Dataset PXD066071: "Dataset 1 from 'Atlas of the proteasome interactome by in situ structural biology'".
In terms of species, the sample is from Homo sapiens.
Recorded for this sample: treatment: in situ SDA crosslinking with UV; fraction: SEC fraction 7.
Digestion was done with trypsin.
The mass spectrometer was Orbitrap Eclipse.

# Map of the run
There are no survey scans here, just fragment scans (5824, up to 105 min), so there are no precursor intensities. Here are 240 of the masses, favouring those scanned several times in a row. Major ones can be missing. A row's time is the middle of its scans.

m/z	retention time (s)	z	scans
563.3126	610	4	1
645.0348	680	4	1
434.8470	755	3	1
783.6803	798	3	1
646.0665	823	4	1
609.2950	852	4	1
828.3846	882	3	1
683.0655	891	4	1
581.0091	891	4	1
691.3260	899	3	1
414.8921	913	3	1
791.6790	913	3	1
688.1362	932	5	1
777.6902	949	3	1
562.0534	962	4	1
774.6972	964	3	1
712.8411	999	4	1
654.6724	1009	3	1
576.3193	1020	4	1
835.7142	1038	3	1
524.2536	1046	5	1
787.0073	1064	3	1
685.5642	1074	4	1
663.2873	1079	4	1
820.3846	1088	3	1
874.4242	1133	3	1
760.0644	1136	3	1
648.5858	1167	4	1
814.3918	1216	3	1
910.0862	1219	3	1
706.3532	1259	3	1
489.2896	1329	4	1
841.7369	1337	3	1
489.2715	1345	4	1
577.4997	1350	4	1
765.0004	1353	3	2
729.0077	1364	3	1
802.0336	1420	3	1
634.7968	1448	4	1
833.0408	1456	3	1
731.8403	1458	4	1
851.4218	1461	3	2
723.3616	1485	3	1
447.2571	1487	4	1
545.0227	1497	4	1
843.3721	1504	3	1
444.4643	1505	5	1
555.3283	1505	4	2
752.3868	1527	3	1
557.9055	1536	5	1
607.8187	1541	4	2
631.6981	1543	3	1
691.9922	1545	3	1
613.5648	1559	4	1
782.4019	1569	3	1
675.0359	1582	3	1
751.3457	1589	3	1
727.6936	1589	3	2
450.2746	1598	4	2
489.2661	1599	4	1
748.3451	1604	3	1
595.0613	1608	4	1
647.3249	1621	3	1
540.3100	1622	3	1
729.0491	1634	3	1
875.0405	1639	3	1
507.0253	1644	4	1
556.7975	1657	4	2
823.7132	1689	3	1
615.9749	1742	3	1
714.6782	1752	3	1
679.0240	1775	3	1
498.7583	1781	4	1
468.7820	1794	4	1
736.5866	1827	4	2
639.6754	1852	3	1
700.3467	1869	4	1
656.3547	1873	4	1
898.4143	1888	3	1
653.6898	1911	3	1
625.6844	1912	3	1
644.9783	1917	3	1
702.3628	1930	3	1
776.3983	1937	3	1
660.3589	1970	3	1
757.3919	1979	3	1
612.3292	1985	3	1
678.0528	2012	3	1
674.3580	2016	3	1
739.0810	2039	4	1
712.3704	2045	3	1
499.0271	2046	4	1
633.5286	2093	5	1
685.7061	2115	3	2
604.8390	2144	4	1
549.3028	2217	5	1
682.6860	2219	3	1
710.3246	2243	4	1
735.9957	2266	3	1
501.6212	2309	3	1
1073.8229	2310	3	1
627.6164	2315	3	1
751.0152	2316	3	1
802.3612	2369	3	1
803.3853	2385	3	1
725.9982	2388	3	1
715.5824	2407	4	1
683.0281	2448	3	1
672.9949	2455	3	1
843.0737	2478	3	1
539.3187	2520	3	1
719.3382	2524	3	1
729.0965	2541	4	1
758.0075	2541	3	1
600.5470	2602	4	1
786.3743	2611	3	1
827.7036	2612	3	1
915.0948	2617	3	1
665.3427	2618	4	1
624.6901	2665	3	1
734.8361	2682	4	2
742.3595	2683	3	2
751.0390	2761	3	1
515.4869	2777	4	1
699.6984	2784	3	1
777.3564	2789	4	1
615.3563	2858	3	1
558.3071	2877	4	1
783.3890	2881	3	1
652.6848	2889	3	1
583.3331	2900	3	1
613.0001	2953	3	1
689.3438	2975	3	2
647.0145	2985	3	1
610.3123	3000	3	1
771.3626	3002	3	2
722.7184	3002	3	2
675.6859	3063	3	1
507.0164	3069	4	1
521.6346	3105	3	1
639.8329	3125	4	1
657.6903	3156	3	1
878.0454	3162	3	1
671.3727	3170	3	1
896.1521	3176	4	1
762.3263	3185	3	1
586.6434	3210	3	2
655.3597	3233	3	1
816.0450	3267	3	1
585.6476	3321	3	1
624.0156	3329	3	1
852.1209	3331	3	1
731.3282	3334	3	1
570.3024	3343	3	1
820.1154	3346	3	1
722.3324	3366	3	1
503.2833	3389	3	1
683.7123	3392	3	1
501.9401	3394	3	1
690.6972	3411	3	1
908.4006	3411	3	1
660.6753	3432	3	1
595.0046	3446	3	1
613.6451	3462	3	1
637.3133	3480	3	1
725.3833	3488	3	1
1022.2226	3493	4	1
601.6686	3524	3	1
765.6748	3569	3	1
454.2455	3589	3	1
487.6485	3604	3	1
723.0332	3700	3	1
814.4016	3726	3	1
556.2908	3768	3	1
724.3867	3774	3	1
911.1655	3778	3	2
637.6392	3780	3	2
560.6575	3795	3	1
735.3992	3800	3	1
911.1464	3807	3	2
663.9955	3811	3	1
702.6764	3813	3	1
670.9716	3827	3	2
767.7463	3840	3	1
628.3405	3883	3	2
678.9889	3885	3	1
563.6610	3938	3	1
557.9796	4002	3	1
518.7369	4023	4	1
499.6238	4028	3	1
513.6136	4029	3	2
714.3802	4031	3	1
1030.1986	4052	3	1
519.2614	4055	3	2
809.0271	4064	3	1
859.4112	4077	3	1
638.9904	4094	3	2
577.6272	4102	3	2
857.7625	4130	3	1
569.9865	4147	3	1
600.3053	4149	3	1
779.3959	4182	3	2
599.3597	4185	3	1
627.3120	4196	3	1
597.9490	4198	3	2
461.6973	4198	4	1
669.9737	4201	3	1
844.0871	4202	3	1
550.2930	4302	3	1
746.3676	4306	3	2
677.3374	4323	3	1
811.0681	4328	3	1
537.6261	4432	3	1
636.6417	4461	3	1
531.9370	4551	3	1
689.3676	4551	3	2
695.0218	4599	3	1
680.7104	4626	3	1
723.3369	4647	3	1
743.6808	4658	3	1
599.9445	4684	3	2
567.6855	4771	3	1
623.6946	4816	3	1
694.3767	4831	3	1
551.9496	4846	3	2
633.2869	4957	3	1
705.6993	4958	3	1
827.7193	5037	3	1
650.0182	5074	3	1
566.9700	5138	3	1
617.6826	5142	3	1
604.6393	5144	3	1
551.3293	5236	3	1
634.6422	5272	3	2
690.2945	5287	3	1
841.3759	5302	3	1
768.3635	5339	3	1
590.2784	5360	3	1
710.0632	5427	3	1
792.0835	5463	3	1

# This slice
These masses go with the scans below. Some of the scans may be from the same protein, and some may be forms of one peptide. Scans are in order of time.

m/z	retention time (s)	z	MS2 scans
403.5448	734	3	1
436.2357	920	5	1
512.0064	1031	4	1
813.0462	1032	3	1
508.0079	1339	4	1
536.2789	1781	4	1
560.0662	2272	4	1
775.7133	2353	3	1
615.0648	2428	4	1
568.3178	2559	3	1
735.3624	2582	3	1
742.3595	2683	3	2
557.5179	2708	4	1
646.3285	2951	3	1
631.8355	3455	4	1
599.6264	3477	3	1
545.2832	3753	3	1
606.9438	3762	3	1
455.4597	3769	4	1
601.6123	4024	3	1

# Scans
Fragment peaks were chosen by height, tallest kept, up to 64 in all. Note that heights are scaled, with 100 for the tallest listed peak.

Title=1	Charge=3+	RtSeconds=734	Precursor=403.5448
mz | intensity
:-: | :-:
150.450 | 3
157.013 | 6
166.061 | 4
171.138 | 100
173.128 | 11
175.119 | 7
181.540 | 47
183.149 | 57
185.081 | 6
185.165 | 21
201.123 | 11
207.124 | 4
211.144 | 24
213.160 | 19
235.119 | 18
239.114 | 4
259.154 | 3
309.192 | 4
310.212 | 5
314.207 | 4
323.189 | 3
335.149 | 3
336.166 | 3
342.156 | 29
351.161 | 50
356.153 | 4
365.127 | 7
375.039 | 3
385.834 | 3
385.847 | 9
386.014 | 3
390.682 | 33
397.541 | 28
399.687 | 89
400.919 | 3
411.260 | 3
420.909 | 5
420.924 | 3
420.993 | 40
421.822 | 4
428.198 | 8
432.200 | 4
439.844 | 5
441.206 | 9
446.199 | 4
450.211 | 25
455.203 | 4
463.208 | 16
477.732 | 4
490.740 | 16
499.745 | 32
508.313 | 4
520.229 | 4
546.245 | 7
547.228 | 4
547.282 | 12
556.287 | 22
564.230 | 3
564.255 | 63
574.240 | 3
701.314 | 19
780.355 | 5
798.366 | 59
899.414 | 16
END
Peptide candidates:
#1 PLVTPHTQC[+57.0215]R (prob. 99%)
From: 26S proteasome regulatory subunit 4 (PSMC1, P62191)
Peak assignments:
int(VT-CO) 173.128
y1 175.119
a2 183.149
int(LV-CO) 185.165
int(VT) 201.123
int(PH-CO) 207.124
b2 211.144
int(LV) 213.160
int(PH) 235.119
int(HT) 239.114
b3 310.212
int(LVT) 314.207
b6++ 323.189
y2 335.149
int(TPH) 336.166
y5-H2O++ 342.156
y5++ 351.161
y6-H2O++ 390.682
p-H2O+++ 397.541
y6++ 399.687
b4 411.260
y7-H2O++ 441.206
y7++ 450.211
y3 463.208
y8-H2O++ 490.740
y8++ 499.745
b5 508.313
y4-H2O 546.245
y4-NH3 547.228
y9-H2O++ 547.282
y9++ 556.287
y4 564.255
y5 701.314
y6-H2O 780.355
y6 798.366
y7 899.414

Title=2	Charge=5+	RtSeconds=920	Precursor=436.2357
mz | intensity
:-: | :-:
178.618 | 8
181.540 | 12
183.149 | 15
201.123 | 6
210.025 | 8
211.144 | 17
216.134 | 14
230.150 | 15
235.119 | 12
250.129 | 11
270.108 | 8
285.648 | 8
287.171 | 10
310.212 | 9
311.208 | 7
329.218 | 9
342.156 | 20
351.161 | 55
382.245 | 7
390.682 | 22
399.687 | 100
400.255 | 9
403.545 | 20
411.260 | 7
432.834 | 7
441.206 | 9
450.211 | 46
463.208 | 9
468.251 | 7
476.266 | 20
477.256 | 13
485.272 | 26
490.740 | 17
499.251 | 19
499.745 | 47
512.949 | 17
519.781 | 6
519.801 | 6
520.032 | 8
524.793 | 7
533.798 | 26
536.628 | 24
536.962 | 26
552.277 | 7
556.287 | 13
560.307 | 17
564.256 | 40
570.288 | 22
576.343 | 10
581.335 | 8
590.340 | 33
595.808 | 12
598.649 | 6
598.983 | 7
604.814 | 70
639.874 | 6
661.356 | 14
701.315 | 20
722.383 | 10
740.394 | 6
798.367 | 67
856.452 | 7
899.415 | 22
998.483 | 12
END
Compared with scan 1, the neutral mass is about 968.53 Da heavier. Recurring here: that scan's y5, y5++, y6, y6++, y7, y7++, y8++ and y9++.
Peptide candidates:
#1 TKGPDAASKLPLVTPHTQC[+57.0215]R (prob. 99%)
From: 26S proteasome regulatory subunit 4 (PSMC1, P62191)
Peak assignments:
int(LP-CO) 183.149
int(VT) 201.123
int(LP) 211.144
int(SK) 216.134
b2 230.150
int(PH) 235.119
b5++ 250.129
int(GPD) 270.108
b6++ 285.648
b3 287.171
int(PLV) 310.212
int(SKL-H2O) 311.208
int(SKL) 329.218
y5-H2O++ 342.156
y5++ 351.161
y6-H2O++ 390.682
y6++ 399.687
int(ASKL) 400.255
y10+++ 403.545
int(PLVT) 411.260
p-NH3^5 432.834
y7-H2O++ 441.206
y7++ 450.211
y3 463.208
b10-H2O++ 476.266
b10++ 485.272
y8-H2O++ 490.740
b5 499.251
y8++ 499.745
y13+++ 512.949
b11-H2O++ 524.793
b11++ 533.798
y14+++ 536.628
y14+++ isotope 536.962
b6-H2O 552.277
y9++ 556.287
y15+++ 560.307
y4 564.256
b6 570.288
b12-H2O++ 581.335
b12++ 590.340
y10-H2O++ 595.808
y16+++ 598.649
y16+++ isotope 598.983
y10++ 604.814
b13++ 639.874
y11++ 661.356
y5 701.315
y6 798.367
b9 856.452
y7 899.415
y8 998.483

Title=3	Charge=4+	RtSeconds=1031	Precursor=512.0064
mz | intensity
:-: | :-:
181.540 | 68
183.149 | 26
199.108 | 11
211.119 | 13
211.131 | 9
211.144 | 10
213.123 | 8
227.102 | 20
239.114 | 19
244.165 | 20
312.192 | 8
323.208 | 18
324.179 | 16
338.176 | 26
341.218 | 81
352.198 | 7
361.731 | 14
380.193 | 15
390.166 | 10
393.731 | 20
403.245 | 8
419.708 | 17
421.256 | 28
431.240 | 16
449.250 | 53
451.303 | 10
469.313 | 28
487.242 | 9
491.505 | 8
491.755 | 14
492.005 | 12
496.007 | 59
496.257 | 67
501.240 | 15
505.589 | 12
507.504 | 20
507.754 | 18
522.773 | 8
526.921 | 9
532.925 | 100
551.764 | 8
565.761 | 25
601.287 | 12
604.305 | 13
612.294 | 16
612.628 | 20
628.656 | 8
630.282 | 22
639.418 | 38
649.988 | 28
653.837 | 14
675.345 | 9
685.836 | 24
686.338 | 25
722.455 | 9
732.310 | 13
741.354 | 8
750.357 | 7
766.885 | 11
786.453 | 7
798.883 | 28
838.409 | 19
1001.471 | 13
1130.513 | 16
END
Peptide candidates:
#1 PLTHPEYYEEM[+15.9949]GIKPPK (prob. 99%)
From: 26S proteasome regulatory subunit 4 (PSMC1, P62191)
Peak assignments:
a2 183.149
int(PE-CO) 199.108
int(TH-CO) 211.119
b2 211.144
int(PE) 227.102
int(TH) 239.114
y2 244.165
b3 312.192
y3-H2O 323.208
b6++ 338.176
y3 341.218
int(LTH) 352.198
y7-CH4SO++ 361.731
int(PEY) 390.166
y7++ 393.731
b7++ 419.708
a4 421.256
b4-H2O 431.240
b4 449.250
y4-H2O 451.303
y4 469.313
p-CH4SO++++ 496.007
p-CH4SO++++ isotope 496.257
b8++ 501.240
p-H2O++++ 507.504
p-NH3++++ 507.754
y9++ 522.773
y13+++ 532.925
b9++ 565.761
b15+++ 601.287
y10++ 604.305
y15+++ 612.294
y15+++ isotope 612.628
b10++ 630.282
y6 639.418
y16+++ 649.988
y11-CH4SO++ 653.837
b6 675.345
y11++ 685.836
y11++ isotope 686.338
y7-CH4SO 722.455
b12++ 732.310
y12-H2O++ 741.354
y12++ 750.357
y13-CH4SO++ 766.885
y7 786.453
y13++ 798.883
b7 838.409
b8 1001.471
b9 1130.513

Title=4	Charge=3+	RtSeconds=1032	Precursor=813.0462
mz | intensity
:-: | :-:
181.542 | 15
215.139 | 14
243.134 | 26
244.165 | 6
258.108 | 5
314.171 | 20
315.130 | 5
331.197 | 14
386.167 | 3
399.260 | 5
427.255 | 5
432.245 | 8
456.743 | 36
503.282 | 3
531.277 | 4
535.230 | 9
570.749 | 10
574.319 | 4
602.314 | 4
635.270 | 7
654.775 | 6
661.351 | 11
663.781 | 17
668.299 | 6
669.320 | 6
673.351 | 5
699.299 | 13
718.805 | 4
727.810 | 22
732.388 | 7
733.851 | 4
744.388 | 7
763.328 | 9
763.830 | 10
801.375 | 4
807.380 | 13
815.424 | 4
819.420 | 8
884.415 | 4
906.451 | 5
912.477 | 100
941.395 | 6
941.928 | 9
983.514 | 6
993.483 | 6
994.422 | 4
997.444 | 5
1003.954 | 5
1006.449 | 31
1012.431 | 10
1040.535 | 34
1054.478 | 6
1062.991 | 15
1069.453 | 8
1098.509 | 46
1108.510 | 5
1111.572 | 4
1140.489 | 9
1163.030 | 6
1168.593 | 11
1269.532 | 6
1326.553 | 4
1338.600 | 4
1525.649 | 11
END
Peptide candidates:
#1 SGGPPGSQDSAAGAEGAGAPAAAASAEPK (prob. 99%)
From: Ubiquilin-1 (UBQLN1, Q9UMX0)
Peak assignments:
y2 244.165
int(GAE) 258.108
int(GAEG) 315.130
y10++ 456.743
y5 531.277
y6 602.314
b8 668.299
y7 673.351
y8 744.388
y9 815.424
y10 912.477
b11 941.395
y11 983.514
b12-H2O 994.422
b12 1012.431
y12 1040.535
b13 1069.453
y13 1111.572
b14 1140.489
y14 1168.593
b15 1269.532
b16 1326.553
b19 1525.649

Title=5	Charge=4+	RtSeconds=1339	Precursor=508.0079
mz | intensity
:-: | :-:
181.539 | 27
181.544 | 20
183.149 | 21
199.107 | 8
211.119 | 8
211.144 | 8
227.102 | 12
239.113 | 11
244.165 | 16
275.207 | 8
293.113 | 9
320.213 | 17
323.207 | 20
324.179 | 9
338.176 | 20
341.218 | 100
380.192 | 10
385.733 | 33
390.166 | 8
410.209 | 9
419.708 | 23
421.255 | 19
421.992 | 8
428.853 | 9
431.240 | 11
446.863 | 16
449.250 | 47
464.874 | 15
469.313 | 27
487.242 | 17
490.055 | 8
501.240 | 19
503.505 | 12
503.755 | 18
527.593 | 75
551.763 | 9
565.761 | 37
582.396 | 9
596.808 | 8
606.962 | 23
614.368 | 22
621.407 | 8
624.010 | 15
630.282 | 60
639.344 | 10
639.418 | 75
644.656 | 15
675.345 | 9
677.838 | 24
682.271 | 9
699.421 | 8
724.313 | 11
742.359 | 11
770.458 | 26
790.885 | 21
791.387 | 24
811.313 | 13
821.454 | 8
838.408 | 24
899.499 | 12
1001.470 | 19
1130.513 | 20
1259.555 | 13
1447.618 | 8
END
Against scan 3, this peptide measures about 15.99 Da lighter. The peaks in common include that scan's b8++, b9, b9++, b10++, y2, y3, y4 and y6. Moved by the same mass, divided by the ion's charge: that scan's b12++ to 724.313, y7 to 770.458, y7++ to 385.733, y11++ to 677.838, y12++ to 742.359.
Peptide candidates:
#1 PLTHPEYYEEMGIKPPK (prob. 99%)
From: 26S proteasome regulatory subunit 4 (PSMC1, P62191)
Peak assignments:
a2 183.149
int(PE-CO) 199.107
int(TH-CO) 211.119
b2 211.144
int(PE) 227.102
int(TH) 239.113
y2 244.165
int(EY) 293.113
y6++ 320.213
y3-H2O 323.207
b6++ 338.176
y3 341.218
y7++ 385.733
int(PEY) 390.166
b7++ 419.708
a4 421.255
b4-H2O 431.240
b4 449.250
y4 469.313
b8++ 501.240
p-H2O++++ 503.505
p-NH3++++ 503.755
y13+++ 527.593
b9++ 565.761
y5 582.396
y15+++ 606.962
b10++ 630.282
y6 639.418
y16+++ 644.656
b6 675.345
y11++ 677.838
int(PEYYE) 682.271
b12++ 724.313
y12++ 742.359
y7 770.458
y13++ 790.885
y13++ isotope 791.387
int(PEYYEE) 811.313
b7 838.408
y8 899.499
b8 1001.470
b9 1130.513
b10 1259.555
b12 1447.618

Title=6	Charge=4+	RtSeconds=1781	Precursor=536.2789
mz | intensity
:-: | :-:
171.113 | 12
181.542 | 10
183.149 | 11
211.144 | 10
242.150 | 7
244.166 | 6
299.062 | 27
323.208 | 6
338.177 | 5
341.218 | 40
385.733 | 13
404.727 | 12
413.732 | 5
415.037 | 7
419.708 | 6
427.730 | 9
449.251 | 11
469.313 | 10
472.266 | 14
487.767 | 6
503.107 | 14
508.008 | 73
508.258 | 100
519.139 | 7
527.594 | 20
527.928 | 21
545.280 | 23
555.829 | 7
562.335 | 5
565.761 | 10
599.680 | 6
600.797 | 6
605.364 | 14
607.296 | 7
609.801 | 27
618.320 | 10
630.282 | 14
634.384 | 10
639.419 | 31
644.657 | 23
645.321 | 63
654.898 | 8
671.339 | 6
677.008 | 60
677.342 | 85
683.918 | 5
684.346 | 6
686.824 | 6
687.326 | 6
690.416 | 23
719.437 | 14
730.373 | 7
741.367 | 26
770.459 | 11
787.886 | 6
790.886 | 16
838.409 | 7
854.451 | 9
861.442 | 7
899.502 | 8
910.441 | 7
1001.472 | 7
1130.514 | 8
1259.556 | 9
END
Compared with scan 5, this peptide measures about 113.08 Da heavier. Recurring here: that scan's y4, y6, y7, y7++, y8, y13++, y13+++ and y16+++. Shifted by that mass, divided by the ion's charge: scan 5's b4 to 562.335 (b5 here), b10++ to 686.824 (b11++ here).
Peptide candidates:
#1 LPLTHPEYYEEMGIKPPK (prob. 99%)
From: 26S proteasome regulatory subunit 4 (PSMC1, P62191)
Peak assignments:
y3++ 171.113
a2 183.149
b2 211.144
y2 244.166
y3-H2O 323.208
y3 341.218
y7++ 385.733
int(PLTH) 449.251
y4 469.313
y17++++ 508.008
y17++++ isotope 508.258
y13+++ 527.594
y13+++ isotope 527.928
b5 562.335
y6 639.419
y16+++ 644.657
y17+++ 677.008
y17+++ isotope 677.342
b11++ 686.824
b11++ isotope 687.326
y7 770.459
y13++ 790.886
y8 899.502

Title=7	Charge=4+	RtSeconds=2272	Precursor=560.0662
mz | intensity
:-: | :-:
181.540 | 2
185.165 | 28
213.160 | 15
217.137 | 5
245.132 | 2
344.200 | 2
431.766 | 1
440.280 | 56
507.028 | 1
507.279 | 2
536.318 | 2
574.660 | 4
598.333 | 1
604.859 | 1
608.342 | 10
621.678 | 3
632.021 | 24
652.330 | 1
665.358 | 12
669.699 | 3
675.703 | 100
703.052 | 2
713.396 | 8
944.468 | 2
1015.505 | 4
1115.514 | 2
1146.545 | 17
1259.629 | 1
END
Peptide candidates:
#1 VIMATN[+0.9840]RIETLDPALIRPGR (prob. 80%)
From: 26S proteasome regulatory subunit 4 (PSMC1, P62191), if the peptide is right
Peak assignments:
a2 185.165
b2 213.160
int(IM-CO) 217.137
int(IM) 245.132
b3 344.200
y8-NH3++ 431.766
y8++ 440.280
y18++++ 507.028
y18++++ isotope 507.279
y14+++ 536.318
y15+++ 574.660
y11++ 604.859
y16+++ 608.342
y17+++ 632.021
y18+++ 675.703
y19+++ 713.396

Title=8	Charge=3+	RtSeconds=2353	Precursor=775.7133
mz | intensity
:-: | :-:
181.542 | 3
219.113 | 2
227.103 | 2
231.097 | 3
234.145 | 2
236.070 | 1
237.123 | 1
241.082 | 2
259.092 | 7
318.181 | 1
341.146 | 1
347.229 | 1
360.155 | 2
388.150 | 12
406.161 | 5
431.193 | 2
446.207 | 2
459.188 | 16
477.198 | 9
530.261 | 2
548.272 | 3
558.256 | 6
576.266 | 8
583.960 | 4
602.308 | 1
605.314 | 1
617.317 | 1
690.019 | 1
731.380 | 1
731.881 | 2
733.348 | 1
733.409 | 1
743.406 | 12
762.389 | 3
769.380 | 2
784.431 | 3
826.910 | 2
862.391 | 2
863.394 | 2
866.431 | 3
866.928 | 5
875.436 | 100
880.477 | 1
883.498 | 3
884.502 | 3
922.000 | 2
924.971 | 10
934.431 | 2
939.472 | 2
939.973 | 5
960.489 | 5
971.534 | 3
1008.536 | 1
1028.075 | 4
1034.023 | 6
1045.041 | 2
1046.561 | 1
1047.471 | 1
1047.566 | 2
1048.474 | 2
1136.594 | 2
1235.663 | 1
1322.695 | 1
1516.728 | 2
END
Peptide candidates:
#1 EEFAVPENSSVQQFKEEISK (prob. 99%)
From: Ubiquilin-1 (UBQLN1, Q9UMX0)
Peak assignments:
int(FA) 219.113
int(PE) 227.103
a2 231.097
y2 234.145
b2-H2O 241.082
b2 259.092
int(FAV) 318.181
int(PEN) 341.146
y3 347.229
b3-H2O 388.150
b3 406.161
b4-H2O 459.188
b4 477.198
a5 548.272
b5-H2O 558.256
b5 576.266
y5 605.314
y6 733.409
y13++ 762.389
y14++ 826.910
y15-H2O++ 866.431
y15-NH3++ 866.928
y15++ 875.436
y7 880.477
y16++ 924.971
y17++ 960.489
y8 1008.536
y18++ 1034.023
y9 1136.594
y10 1235.663
y11 1322.695

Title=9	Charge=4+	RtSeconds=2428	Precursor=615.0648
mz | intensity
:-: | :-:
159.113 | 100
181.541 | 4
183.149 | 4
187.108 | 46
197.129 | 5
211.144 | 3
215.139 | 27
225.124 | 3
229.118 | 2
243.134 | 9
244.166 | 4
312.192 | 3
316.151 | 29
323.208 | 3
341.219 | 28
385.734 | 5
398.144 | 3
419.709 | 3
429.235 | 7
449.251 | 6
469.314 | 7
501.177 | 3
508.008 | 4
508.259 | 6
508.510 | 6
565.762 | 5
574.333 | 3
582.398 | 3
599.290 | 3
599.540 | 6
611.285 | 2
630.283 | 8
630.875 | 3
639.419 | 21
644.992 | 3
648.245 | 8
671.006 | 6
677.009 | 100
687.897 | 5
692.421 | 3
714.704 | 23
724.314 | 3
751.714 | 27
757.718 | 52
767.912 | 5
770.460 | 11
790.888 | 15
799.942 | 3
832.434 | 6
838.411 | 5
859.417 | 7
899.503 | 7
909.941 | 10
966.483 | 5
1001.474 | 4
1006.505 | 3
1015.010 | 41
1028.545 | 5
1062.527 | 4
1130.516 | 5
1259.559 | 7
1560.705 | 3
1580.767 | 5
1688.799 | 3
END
Relative to scan 6, this peptide measures about 315.14 Da heavier. Shared peaks include that scan's y3, y4, y6, y7, y7++, y8, y13++ and y17+++.
Peptide candidates:
#1 SVELPLTHPEYYEEMGIKPPK (prob. 99%)
From: 26S proteasome regulatory subunit 4 (PSMC1, P62191)
Peak assignments:
a2 159.113
int(LP-CO) 183.149
b2 187.108
int(LT-H2O) 197.129
int(LP) 211.144
int(LT) 215.139
int(EL-H2O) 225.124
int(VE) 229.118
int(EL) 243.134
y2 244.166
int(PLT) 312.192
b3 316.151
y3-H2O 323.208
y3 341.219
y7++ 385.734
b4 429.235
int(PLTH) 449.251
y4 469.314
y5 582.398
y6 639.419
y17+++ 677.009
y18+++ 714.704
y19+++ 757.718
y7 770.460
y13++ 790.888
y14++ 859.417
y8 899.503
y15++ 909.941
y16++ 966.483
y17-NH3++ 1006.505
y17++ 1015.010
y9 1028.545
y13 1580.767

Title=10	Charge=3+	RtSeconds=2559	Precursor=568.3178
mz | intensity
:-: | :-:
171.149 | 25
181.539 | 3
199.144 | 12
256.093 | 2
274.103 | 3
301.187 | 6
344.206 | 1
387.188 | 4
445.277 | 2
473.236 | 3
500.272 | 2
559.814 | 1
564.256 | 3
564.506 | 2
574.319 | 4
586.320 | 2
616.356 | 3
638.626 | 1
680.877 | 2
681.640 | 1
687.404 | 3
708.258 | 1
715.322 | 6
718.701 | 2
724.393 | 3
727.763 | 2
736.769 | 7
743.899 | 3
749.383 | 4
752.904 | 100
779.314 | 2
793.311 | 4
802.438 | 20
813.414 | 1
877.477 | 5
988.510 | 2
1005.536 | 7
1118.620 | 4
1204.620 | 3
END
Peptide candidates:
#1 VVGSELIQKYLGDGPK (prob. 99%)
From: 26S proteasome regulatory subunit 4 (PSMC1, P62191)
Peak assignments:
a2 171.149
b2 199.144
int(GSE-H2O) 256.093
int(GSE) 274.103
y3 301.187
int(GSEL) 387.188
y5 473.236
y10++ 559.814
y6 586.320
y11++ 616.356
y12++ 680.877
y13++ 724.393
y14-H2O++ 743.899
y7 749.383
y14++ 752.904
y15++ 802.438
y8 877.477
y9-NH3 988.510
y9 1005.536
y10 1118.620

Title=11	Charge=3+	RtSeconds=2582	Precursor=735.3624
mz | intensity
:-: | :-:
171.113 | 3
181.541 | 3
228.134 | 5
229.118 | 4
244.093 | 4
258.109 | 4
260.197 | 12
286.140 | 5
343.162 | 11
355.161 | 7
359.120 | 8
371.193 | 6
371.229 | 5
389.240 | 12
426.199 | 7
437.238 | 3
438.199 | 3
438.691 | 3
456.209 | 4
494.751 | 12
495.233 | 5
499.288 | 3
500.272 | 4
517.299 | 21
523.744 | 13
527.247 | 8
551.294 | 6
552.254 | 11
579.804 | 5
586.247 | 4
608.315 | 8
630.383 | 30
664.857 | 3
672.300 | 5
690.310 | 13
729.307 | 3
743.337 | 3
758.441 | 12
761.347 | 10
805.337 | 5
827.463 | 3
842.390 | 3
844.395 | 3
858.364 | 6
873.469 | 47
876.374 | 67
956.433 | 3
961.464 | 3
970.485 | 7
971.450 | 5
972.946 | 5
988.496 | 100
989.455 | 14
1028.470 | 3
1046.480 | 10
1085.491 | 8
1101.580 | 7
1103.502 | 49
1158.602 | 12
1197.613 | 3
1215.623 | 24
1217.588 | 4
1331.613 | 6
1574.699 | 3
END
Peptide candidates:
#1 APQETYADIGGLDN[+0.9840]QIQEIK (prob. 95%)
From: 26S proteasome regulatory subunit 4 (PSMC1, P62191)
Peak assignments:
int(IG) 171.113
int(IGG) 228.134
int(DI) 229.118
int(N[+0.9840]Q) 244.093
int(QE) 258.109
y2 260.197
int(DIG) 286.140
int(DIGG) 343.162
int(PQE) 355.161
int(DN[+0.9840]Q) 359.120
int(IQE) 371.193
y3-H2O 371.229
y3 389.240
b4 426.199
y7++ 437.238
int(PQET) 456.209
y8++ 494.751
y4-H2O 499.288
y4-NH3 500.272
y4 517.299
b5 527.247
y9++ 551.294
y10++ 579.804
y11++ 608.315
y5 630.383
y12++ 664.857
b6-H2O 672.300
b6 690.310
b7-H2O 743.337
y6 758.441
b7 761.347
b8-H2O 858.364
y7 873.469
b8 876.374
a9 961.464
y8-H2O 970.485
b9-H2O 971.450
y8 988.496
b9 989.455
b10-H2O 1028.470
b10 1046.480
b11-H2O 1085.491
y9 1101.580
b11 1103.502
y10 1158.602
y11-H2O 1197.613
y11 1215.623
b13 1331.613
b15 1574.699

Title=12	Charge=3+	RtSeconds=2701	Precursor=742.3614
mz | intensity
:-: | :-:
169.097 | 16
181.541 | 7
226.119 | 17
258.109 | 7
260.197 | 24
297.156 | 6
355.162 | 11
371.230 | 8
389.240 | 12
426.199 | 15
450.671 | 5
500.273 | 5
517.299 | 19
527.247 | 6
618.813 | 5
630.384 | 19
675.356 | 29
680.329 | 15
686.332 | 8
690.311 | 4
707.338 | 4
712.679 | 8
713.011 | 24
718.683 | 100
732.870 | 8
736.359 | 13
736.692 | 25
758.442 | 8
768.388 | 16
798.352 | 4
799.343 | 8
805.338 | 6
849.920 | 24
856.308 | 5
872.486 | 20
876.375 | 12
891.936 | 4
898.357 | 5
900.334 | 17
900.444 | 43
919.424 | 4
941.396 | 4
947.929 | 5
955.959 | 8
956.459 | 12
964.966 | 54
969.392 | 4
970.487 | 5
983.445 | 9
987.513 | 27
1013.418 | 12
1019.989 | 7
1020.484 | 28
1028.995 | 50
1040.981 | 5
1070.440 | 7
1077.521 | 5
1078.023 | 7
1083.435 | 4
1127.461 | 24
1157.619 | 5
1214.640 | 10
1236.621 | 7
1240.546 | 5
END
Peptide candidates: no confident match

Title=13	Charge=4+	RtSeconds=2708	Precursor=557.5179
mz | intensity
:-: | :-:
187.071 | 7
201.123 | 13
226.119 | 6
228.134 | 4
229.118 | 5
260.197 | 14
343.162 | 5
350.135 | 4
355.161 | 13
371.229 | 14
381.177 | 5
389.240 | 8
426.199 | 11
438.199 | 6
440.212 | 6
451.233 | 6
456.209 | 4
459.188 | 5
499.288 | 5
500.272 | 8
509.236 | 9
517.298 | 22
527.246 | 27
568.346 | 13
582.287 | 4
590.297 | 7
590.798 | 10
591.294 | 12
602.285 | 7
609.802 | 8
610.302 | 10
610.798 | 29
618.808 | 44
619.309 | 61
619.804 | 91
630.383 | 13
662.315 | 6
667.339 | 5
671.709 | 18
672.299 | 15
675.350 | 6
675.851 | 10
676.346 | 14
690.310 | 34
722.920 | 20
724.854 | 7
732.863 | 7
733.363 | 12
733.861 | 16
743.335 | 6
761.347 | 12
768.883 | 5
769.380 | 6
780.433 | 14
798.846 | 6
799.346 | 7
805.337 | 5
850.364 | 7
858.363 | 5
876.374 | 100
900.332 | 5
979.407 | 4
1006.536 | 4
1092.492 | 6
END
Relative to scan 11, the neutral mass is about 22.98 Da heavier. Shared peaks include scan 11's b5, b6, b7, b8, y2, y3, y4 and y5. Shifted by that mass, divided by the ion's charge: that scan's y10++ to 591.294, y11++ to 619.804, y12++ to 676.346.
Peptide candidates:
#1 APQETYADIGGLDNQIQEIK plus an aluminium ion in place of three protons (+23.958 Da), site not determined (prob. 90%)
From: 26S proteasome regulatory subunit 4 (PSMC1, P62191)
Peak assignments:
int(AD) 187.071
int(DI-CO) 201.123
int(PQ) 226.119
int(IGG) 228.134
int(DI) 229.118
y2 260.197
int(DIGG) 343.162
int(YAD) 350.135
int(PQE) 355.161
y3-H2O 371.229
y3 389.240
b4 426.199
int(PQET) 456.209
y4-H2O 499.288
y4-NH3 500.272
b5-H2O 509.236
y4 517.298
b5 527.246
y10-H2O++ 582.287
y10++ 591.294
y11-H2O++ 610.798
y11++ 619.804
y5 630.383
a6 662.315
y12-H2O++ 667.339
b6-H2O 672.299
y12++ 676.346
b6 690.310
y13-H2O++ 724.854
y13++ 733.861
b7-H2O 743.335
b7 761.347
y14++ 769.380
b8-H2O 858.363
b8 876.374

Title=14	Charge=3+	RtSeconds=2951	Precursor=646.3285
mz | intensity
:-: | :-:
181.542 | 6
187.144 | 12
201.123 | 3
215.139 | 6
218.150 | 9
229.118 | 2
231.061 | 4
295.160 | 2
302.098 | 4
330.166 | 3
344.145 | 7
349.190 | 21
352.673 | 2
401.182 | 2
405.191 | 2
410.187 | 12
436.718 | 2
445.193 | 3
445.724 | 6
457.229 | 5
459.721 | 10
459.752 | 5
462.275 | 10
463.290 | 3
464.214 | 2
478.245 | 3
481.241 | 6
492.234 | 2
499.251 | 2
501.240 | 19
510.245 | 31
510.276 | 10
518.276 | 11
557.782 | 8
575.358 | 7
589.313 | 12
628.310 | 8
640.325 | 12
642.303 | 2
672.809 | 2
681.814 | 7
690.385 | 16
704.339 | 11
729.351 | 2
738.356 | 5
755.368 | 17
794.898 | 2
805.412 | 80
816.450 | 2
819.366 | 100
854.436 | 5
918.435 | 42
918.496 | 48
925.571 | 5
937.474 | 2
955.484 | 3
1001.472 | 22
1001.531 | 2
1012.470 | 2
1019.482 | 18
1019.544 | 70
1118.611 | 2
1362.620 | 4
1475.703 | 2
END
Peptide candidates:
#1 RM[+15.9949]TLADDVTLDDLIMAK (prob. 99%)
From: 26S proteasome regulatory subunit 4 (PSMC1, P62191)
Peak assignments:
int(TL-CO) 187.144
y2-NH3 201.123
int(TL) 215.139
y2 218.150
int(LD) 229.118
int(DD) 231.061
b5++ 295.160
int(ADD) 302.098
int(TLD) 330.166
int(LDD) 344.145
y3 349.190
b6++ 352.673
b7-H2O++ 401.182
b3 405.191
b7++ 410.187
int(TLDD) 445.193
int(LDDL) 457.229
b8++ 459.721
y8++ 459.752
y4 462.275
b9++ 510.245
y9++ 510.276
b4 518.276
b10-H2O++ 557.782
y5 575.358
b5 589.313
p-H2O+++ 640.325
b12-H2O++ 672.809
b12++ 681.814
y6 690.385
b6 704.339
b13-H2O++ 729.351
b13++ 738.356
b7-CH4SO 755.368
b14++ 794.898
y7 805.412
b7 819.366
b8-CH4SO 854.436
b8 918.435
y8 918.496
b9-CH4SO 955.484
b9-H2O 1001.472
y9-H2O 1001.531
b9 1019.482
y9 1019.544
y10 1118.611
b12 1362.620
b13 1475.703

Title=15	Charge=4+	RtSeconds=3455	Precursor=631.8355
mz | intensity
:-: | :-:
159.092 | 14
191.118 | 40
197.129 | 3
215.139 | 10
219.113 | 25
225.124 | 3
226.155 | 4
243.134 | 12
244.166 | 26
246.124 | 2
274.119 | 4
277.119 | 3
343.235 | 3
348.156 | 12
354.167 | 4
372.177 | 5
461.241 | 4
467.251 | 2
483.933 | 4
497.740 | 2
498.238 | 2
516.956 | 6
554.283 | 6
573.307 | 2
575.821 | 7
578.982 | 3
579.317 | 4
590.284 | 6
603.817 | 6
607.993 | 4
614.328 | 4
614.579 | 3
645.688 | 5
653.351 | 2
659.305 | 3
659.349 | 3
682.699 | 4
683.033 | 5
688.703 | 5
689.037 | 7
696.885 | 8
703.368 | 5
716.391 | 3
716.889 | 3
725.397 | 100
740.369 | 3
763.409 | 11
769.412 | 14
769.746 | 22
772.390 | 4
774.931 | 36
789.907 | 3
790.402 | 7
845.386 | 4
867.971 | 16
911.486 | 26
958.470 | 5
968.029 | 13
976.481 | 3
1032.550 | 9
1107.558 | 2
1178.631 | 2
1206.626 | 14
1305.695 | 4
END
Peptide candidates:
#1 AFELELSWVGELTNGRHEIVPK (prob. 99%)
From: Proteasome subunit alpha type-3 (PSMA3, P25788)
Peak assignments:
Imm-W 159.092
a2 191.118
int(VP) 197.129
int(LT) 215.139
b2 219.113
int(EL-H2O) 225.124
y2-H2O 226.155
int(EL) 243.134
y2 244.166
int(SW-CO) 246.124
int(SW) 274.119
int(FE) 277.119
y3 343.235
b3 348.156
int(ELE-H2O) 354.167
int(ELE) 372.177
b4 461.241
y13+++ 483.933
y14+++ 516.956
y10++ 575.821
y15+++ 578.982
y15+++ isotope 579.317
b5 590.284
y16+++ 607.993
y17+++ 645.688
y18+++ 688.703
y18+++ isotope 689.037
y12++ 696.885
b6 703.368
y13-H2O++ 716.391
y13-NH3++ 716.889
y13++ 725.397
y20+++ 769.412
y20+++ isotope 769.746
b7-H2O 772.390
y14++ 774.931
b7 790.402
y15++ 867.971
y16++ 911.486
b8-H2O 958.470
y17++ 968.029
b8 976.481
y18++ 1032.550

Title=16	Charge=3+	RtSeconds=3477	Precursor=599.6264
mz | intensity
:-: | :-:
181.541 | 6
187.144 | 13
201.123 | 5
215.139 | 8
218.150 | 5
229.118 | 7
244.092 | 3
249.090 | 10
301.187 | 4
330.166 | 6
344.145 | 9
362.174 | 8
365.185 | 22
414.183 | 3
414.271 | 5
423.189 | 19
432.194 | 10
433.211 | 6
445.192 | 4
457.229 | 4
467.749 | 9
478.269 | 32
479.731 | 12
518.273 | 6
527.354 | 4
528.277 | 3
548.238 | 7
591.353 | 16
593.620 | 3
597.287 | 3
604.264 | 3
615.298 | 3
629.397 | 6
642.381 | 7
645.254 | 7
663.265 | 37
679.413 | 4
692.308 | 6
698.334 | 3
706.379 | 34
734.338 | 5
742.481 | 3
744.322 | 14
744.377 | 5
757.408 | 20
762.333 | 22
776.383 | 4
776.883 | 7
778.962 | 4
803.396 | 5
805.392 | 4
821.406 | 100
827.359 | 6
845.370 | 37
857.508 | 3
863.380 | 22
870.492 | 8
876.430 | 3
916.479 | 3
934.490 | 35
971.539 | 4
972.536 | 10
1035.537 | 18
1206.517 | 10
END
Peptide candidates:
#1 M[+15.9949]TLADDVTLDDLIM[+15.9949]AK (prob. 99%)
From: 26S proteasome regulatory subunit 4 (PSMC1, P62191)
Peak assignments:
int(TL-CO) 187.144
y2-NH3 201.123
int(TL) 215.139
y2 218.150
int(LD) 229.118
b2 249.090
y3-CH4SO 301.187
int(TLD) 330.166
int(LDD) 344.145
b3 362.174
y3 365.185
y4-CH4SO 414.271
b4 433.211
int(TLDD) 445.192
int(LDDL) 457.229
y8++ 467.749
y4 478.269
y9++ 518.273
y5-CH4SO 527.354
b5 548.238
y5 591.353
p-H2O+++ 593.620
y6-CH4SO 642.381
b6-H2O 645.254
b6 663.265
b7-CH4SO 698.334
y6 706.379
a7 734.338
b7-H2O 744.322
y7-CH4SO 757.408
b7 762.333
y7-H2O 803.396
y7 821.406
b8-H2O 845.370
b8 863.380
y8-CH4SO 870.492
y8-H2O 916.479
y8 934.490
y9-CH4SO 971.539
y9 1035.537
b11 1206.517

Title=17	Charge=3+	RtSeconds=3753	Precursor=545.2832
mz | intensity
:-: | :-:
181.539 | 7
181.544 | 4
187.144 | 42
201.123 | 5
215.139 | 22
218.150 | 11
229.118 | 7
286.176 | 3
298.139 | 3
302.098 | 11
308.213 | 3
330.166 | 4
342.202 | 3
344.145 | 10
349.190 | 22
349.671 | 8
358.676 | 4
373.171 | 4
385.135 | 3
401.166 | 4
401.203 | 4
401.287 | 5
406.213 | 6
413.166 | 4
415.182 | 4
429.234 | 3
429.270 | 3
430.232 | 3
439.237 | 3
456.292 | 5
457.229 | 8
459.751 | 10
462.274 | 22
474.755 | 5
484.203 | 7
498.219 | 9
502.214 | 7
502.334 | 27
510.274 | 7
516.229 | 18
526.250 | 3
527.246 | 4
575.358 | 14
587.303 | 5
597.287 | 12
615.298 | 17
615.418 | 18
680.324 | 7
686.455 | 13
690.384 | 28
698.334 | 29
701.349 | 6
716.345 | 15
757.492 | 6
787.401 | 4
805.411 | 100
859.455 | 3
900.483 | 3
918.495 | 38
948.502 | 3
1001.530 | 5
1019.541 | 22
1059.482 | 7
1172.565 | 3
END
Relative to scan 14, the neutral mass is about 303.14 Da lighter. Shared peaks include that scan's y4, y5, y6, y7, y8, y8++, y9 and y9++. Shifted by that mass: scan 14's b4 to 215.139 (b2 here), b5 to 286.176 (b3 here), b6 to 401.203 (b4 here), b7 to 516.229 (b5 here), b8 to 615.298 (b6 here).
Peptide candidates:
#1 TLADDVTLDDLIMAK (prob. 99%)
From: 26S proteasome regulatory subunit 4 (PSMC1, P62191)
Peak assignments:
a2 187.144
y2-NH3 201.123
b2 215.139
y2 218.150
int(LD) 229.118
b3 286.176
int(ADD) 302.098
int(TLD) 330.166
int(DLI) 342.202
int(LDD) 344.145
y3 349.190
int(ADDV) 401.166
b4 401.203
int(LADD) 415.182
int(DVTL) 429.234
int(LDDL) 457.229
y8++ 459.751
y4 462.274
b5-H2O 498.219
y9++ 510.274
b5 516.229
y5 575.358
a6 587.303
b6-H2O 597.287
b6 615.298
y6 690.384
b7-H2O 698.334
y13-H2O++ 701.349
b7 716.345
y7-H2O 787.401
y7 805.411
y8-H2O 900.483
y8 918.495
y9-H2O 1001.530
y9 1019.541
b10 1059.482
b11 1172.565

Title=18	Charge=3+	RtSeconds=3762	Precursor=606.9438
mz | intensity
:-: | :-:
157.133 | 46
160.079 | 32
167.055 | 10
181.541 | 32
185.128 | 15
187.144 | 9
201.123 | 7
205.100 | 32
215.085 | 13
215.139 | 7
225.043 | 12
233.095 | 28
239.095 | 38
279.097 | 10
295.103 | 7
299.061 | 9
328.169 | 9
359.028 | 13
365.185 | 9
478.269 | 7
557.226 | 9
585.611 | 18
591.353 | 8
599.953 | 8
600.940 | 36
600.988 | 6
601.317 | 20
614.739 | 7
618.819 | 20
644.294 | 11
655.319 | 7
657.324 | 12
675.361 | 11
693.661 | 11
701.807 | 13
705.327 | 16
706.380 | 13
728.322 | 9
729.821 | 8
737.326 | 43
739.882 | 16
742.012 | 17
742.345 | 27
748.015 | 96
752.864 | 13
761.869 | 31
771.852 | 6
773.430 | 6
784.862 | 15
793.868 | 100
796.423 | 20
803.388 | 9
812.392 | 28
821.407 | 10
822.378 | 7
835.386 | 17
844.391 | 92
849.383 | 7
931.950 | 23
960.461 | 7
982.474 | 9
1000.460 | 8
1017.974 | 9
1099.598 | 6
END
Compared with scan 16, this peptide measures about 21.95 Da heavier. Recurring here: that scan's y3, y4, y5, y6 and y7.
Peptide candidates:
#1 MTLADDVTLDDLIM[+15.9949]AK, carrying a calcium ion in place of two protons (+37.947 Da) at an undetermined site (prob. 90%)
From: 26S proteasome regulatory subunit 4 (PSMC1, P62191)
Peak assignments:
y2-NH3 201.123
a2 205.100
b2-H2O 215.085
b2 233.095
b3-H2O 328.169
y3 365.185
y4 478.269
p-CH4SO+++ 585.611
y5 591.353
p-H2O+++ 600.940
y11++ 644.294
y12++ 701.807
y13-CH4SO++ 705.327
y6 706.380
y13-H2O++ 728.322
y13++ 737.326
y14-CH4SO++ 761.869
y14-H2O++ 784.862
y14++ 793.868
y15-CH4SO++ 812.392
y7 821.407
y15-H2O++ 835.386
y15++ 844.391

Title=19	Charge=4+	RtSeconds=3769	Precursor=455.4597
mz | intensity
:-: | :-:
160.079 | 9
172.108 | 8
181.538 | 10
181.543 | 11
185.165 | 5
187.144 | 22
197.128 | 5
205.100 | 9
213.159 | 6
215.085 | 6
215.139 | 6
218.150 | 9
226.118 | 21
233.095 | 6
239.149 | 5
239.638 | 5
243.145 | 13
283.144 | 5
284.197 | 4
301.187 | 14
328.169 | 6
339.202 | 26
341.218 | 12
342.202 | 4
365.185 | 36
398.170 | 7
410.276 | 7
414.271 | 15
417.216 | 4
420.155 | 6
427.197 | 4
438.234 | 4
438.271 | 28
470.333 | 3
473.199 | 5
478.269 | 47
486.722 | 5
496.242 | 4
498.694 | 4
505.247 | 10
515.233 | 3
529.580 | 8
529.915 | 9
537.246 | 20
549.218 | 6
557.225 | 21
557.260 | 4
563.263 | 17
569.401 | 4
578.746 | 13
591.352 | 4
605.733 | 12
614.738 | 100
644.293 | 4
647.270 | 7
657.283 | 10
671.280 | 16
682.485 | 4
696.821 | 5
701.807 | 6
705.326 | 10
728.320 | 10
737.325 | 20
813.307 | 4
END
Same neutral mass as scan 18, in a different charge state and at about the same time. A modification may sit on another residue here, which would move the fragments between the two sites. Recurring here: that scan's b2, y3, y4, y5, y11++, y12++ and y13++.
Peptide candidates:
#1 MTLADDVTLDDLIM[+15.9949]AK, carrying a calcium ion in place of two protons (+37.947 Da) at an undetermined site (prob. 90%)
From: 26S proteasome regulatory subunit 4 (PSMC1, P62191)
Peak assignments:
a2 205.100
b2-H2O 215.085
y2 218.150
b2 233.095
y4++ 239.638
y3-CH4SO 301.187
b3-H2O 328.169
int(DLI) 342.202
y3 365.185
y4-CH4SO 414.271
b4 417.216
y4 478.269
y8++ 486.722
y9-CH4SO++ 505.247
y9++ 537.246
y5 591.352
y11++ 644.293
b6 647.270
y12++ 701.807
y13-CH4SO++ 705.326
b7-H2O 728.320
y13++ 737.325

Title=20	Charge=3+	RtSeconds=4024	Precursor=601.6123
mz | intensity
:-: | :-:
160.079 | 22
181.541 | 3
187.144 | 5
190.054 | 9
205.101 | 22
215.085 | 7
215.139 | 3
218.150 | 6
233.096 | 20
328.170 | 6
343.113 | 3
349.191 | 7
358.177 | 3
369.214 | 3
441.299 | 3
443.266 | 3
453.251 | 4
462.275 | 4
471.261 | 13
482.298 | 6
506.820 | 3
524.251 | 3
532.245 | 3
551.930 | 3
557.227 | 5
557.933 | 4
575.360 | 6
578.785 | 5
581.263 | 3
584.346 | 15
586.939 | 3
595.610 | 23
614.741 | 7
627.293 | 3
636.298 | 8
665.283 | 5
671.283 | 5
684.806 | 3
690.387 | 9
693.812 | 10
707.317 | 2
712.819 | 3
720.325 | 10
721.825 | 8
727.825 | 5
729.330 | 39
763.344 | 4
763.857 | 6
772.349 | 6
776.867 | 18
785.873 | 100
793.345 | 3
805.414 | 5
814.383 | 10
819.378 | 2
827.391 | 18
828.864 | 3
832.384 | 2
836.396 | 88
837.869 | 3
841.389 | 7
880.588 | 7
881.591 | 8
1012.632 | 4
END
Against scan 18, this peptide measures about 15.99 Da lighter. The peaks in common include that scan's b2. Moved by the same mass, divided by the ion's charge: scan 18's y3 to 349.191, y4 to 462.275, y5 to 575.360, y6 to 690.387, y11++ to 636.298.
Peptide candidates:
#1 MTLADDVTLDDLIMAK + a calcium ion in place of two protons (+37.947 Da) (site open) (prob. 90%)
From: 26S proteasome regulatory subunit 4 (PSMC1, P62191)
Peak assignments:
int(TL-CO) 187.144
a2 205.101
b2-H2O 215.085
int(TL) 215.139
y2 218.150
b2 233.096
b3-H2O 328.170
y3 349.191
y4 462.275
y14+++ 524.251
b5 532.245
y15+++ 557.933
y5 575.360
y10++ 578.785
p-H2O+++ 595.610
y11-H2O++ 627.293
y11++ 636.298
y12-H2O++ 684.806
y6 690.387
y12++ 693.812
y13-H2O++ 720.325
y13++ 729.330
y14-H2O++ 776.867
y14++ 785.873
y15-H2O++ 827.391
y15++ 836.396

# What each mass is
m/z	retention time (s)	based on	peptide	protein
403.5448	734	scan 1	PLVTPHTQC[+57.0215]R	PSMC1
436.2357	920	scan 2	TKGPDAASKLPLVTPHTQC[+57.0215]R	PSMC1
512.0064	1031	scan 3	PLTHPEYYEEM[+15.9949]GIKPPK	PSMC1
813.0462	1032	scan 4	SGGPPGSQDSAAGAEGAGAPAAAASAEPK	UBQLN1
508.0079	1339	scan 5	PLTHPEYYEEMGIKPPK	PSMC1
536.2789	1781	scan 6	LPLTHPEYYEEMGIKPPK	PSMC1
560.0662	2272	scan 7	VIMATN[+0.9840]RIETLDPALIRPGR (uncertain)	PSMC1, if the peptide is right
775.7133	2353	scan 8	EEFAVPENSSVQQFKEEISK	UBQLN1
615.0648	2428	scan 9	SVELPLTHPEYYEEMGIKPPK	PSMC1
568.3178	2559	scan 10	VVGSELIQKYLGDGPK	PSMC1
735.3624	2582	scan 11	APQETYADIGGLDN[+0.9840]QIQEIK	PSMC1
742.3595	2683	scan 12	unknown	-
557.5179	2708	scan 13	APQETYADIGGLDNQIQEIK and an aluminium ion in place of three protons (+23.958 Da), position not fixed by the fragments	PSMC1
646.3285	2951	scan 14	RM[+15.9949]TLADDVTLDDLIMAK	PSMC1
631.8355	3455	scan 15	AFELELSWVGELTNGRHEIVPK	PSMA3
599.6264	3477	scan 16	M[+15.9949]TLADDVTLDDLIM[+15.9949]AK	PSMC1
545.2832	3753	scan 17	TLADDVTLDDLIMAK	PSMC1
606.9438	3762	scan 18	MTLADDVTLDDLIM[+15.9949]AK and a calcium ion in place of two protons (+37.947 Da), position not fixed by the fragments	PSMC1
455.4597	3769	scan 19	MTLADDVTLDDLIM[+15.9949]AK plus a calcium ion in place of two protons (+37.947 Da), site not determined	PSMC1
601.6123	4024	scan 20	MTLADDVTLDDLIMAK with a calcium ion in place of two protons (+37.947 Da) (unlocalised)	PSMC1

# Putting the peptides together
- Scans 1, 2, 3, 5, 6, 9, 10, 11, 13, 14, 16, 17, 18, 19 and 20: 10 peptides of 26S proteasome regulatory subunit 4 (PSMC1, P62191). These scans cover residues 40-59, 179-198, 200-220, 250-265 and 371-387 of its 440 residues. Scan 7 may belong here too.
- Scans 4 and 8: 2 peptides of Ubiquilin-1 (UBQLN1, Q9UMX0). These scans cover residues 7-35 and 48-67 of its 589 residues.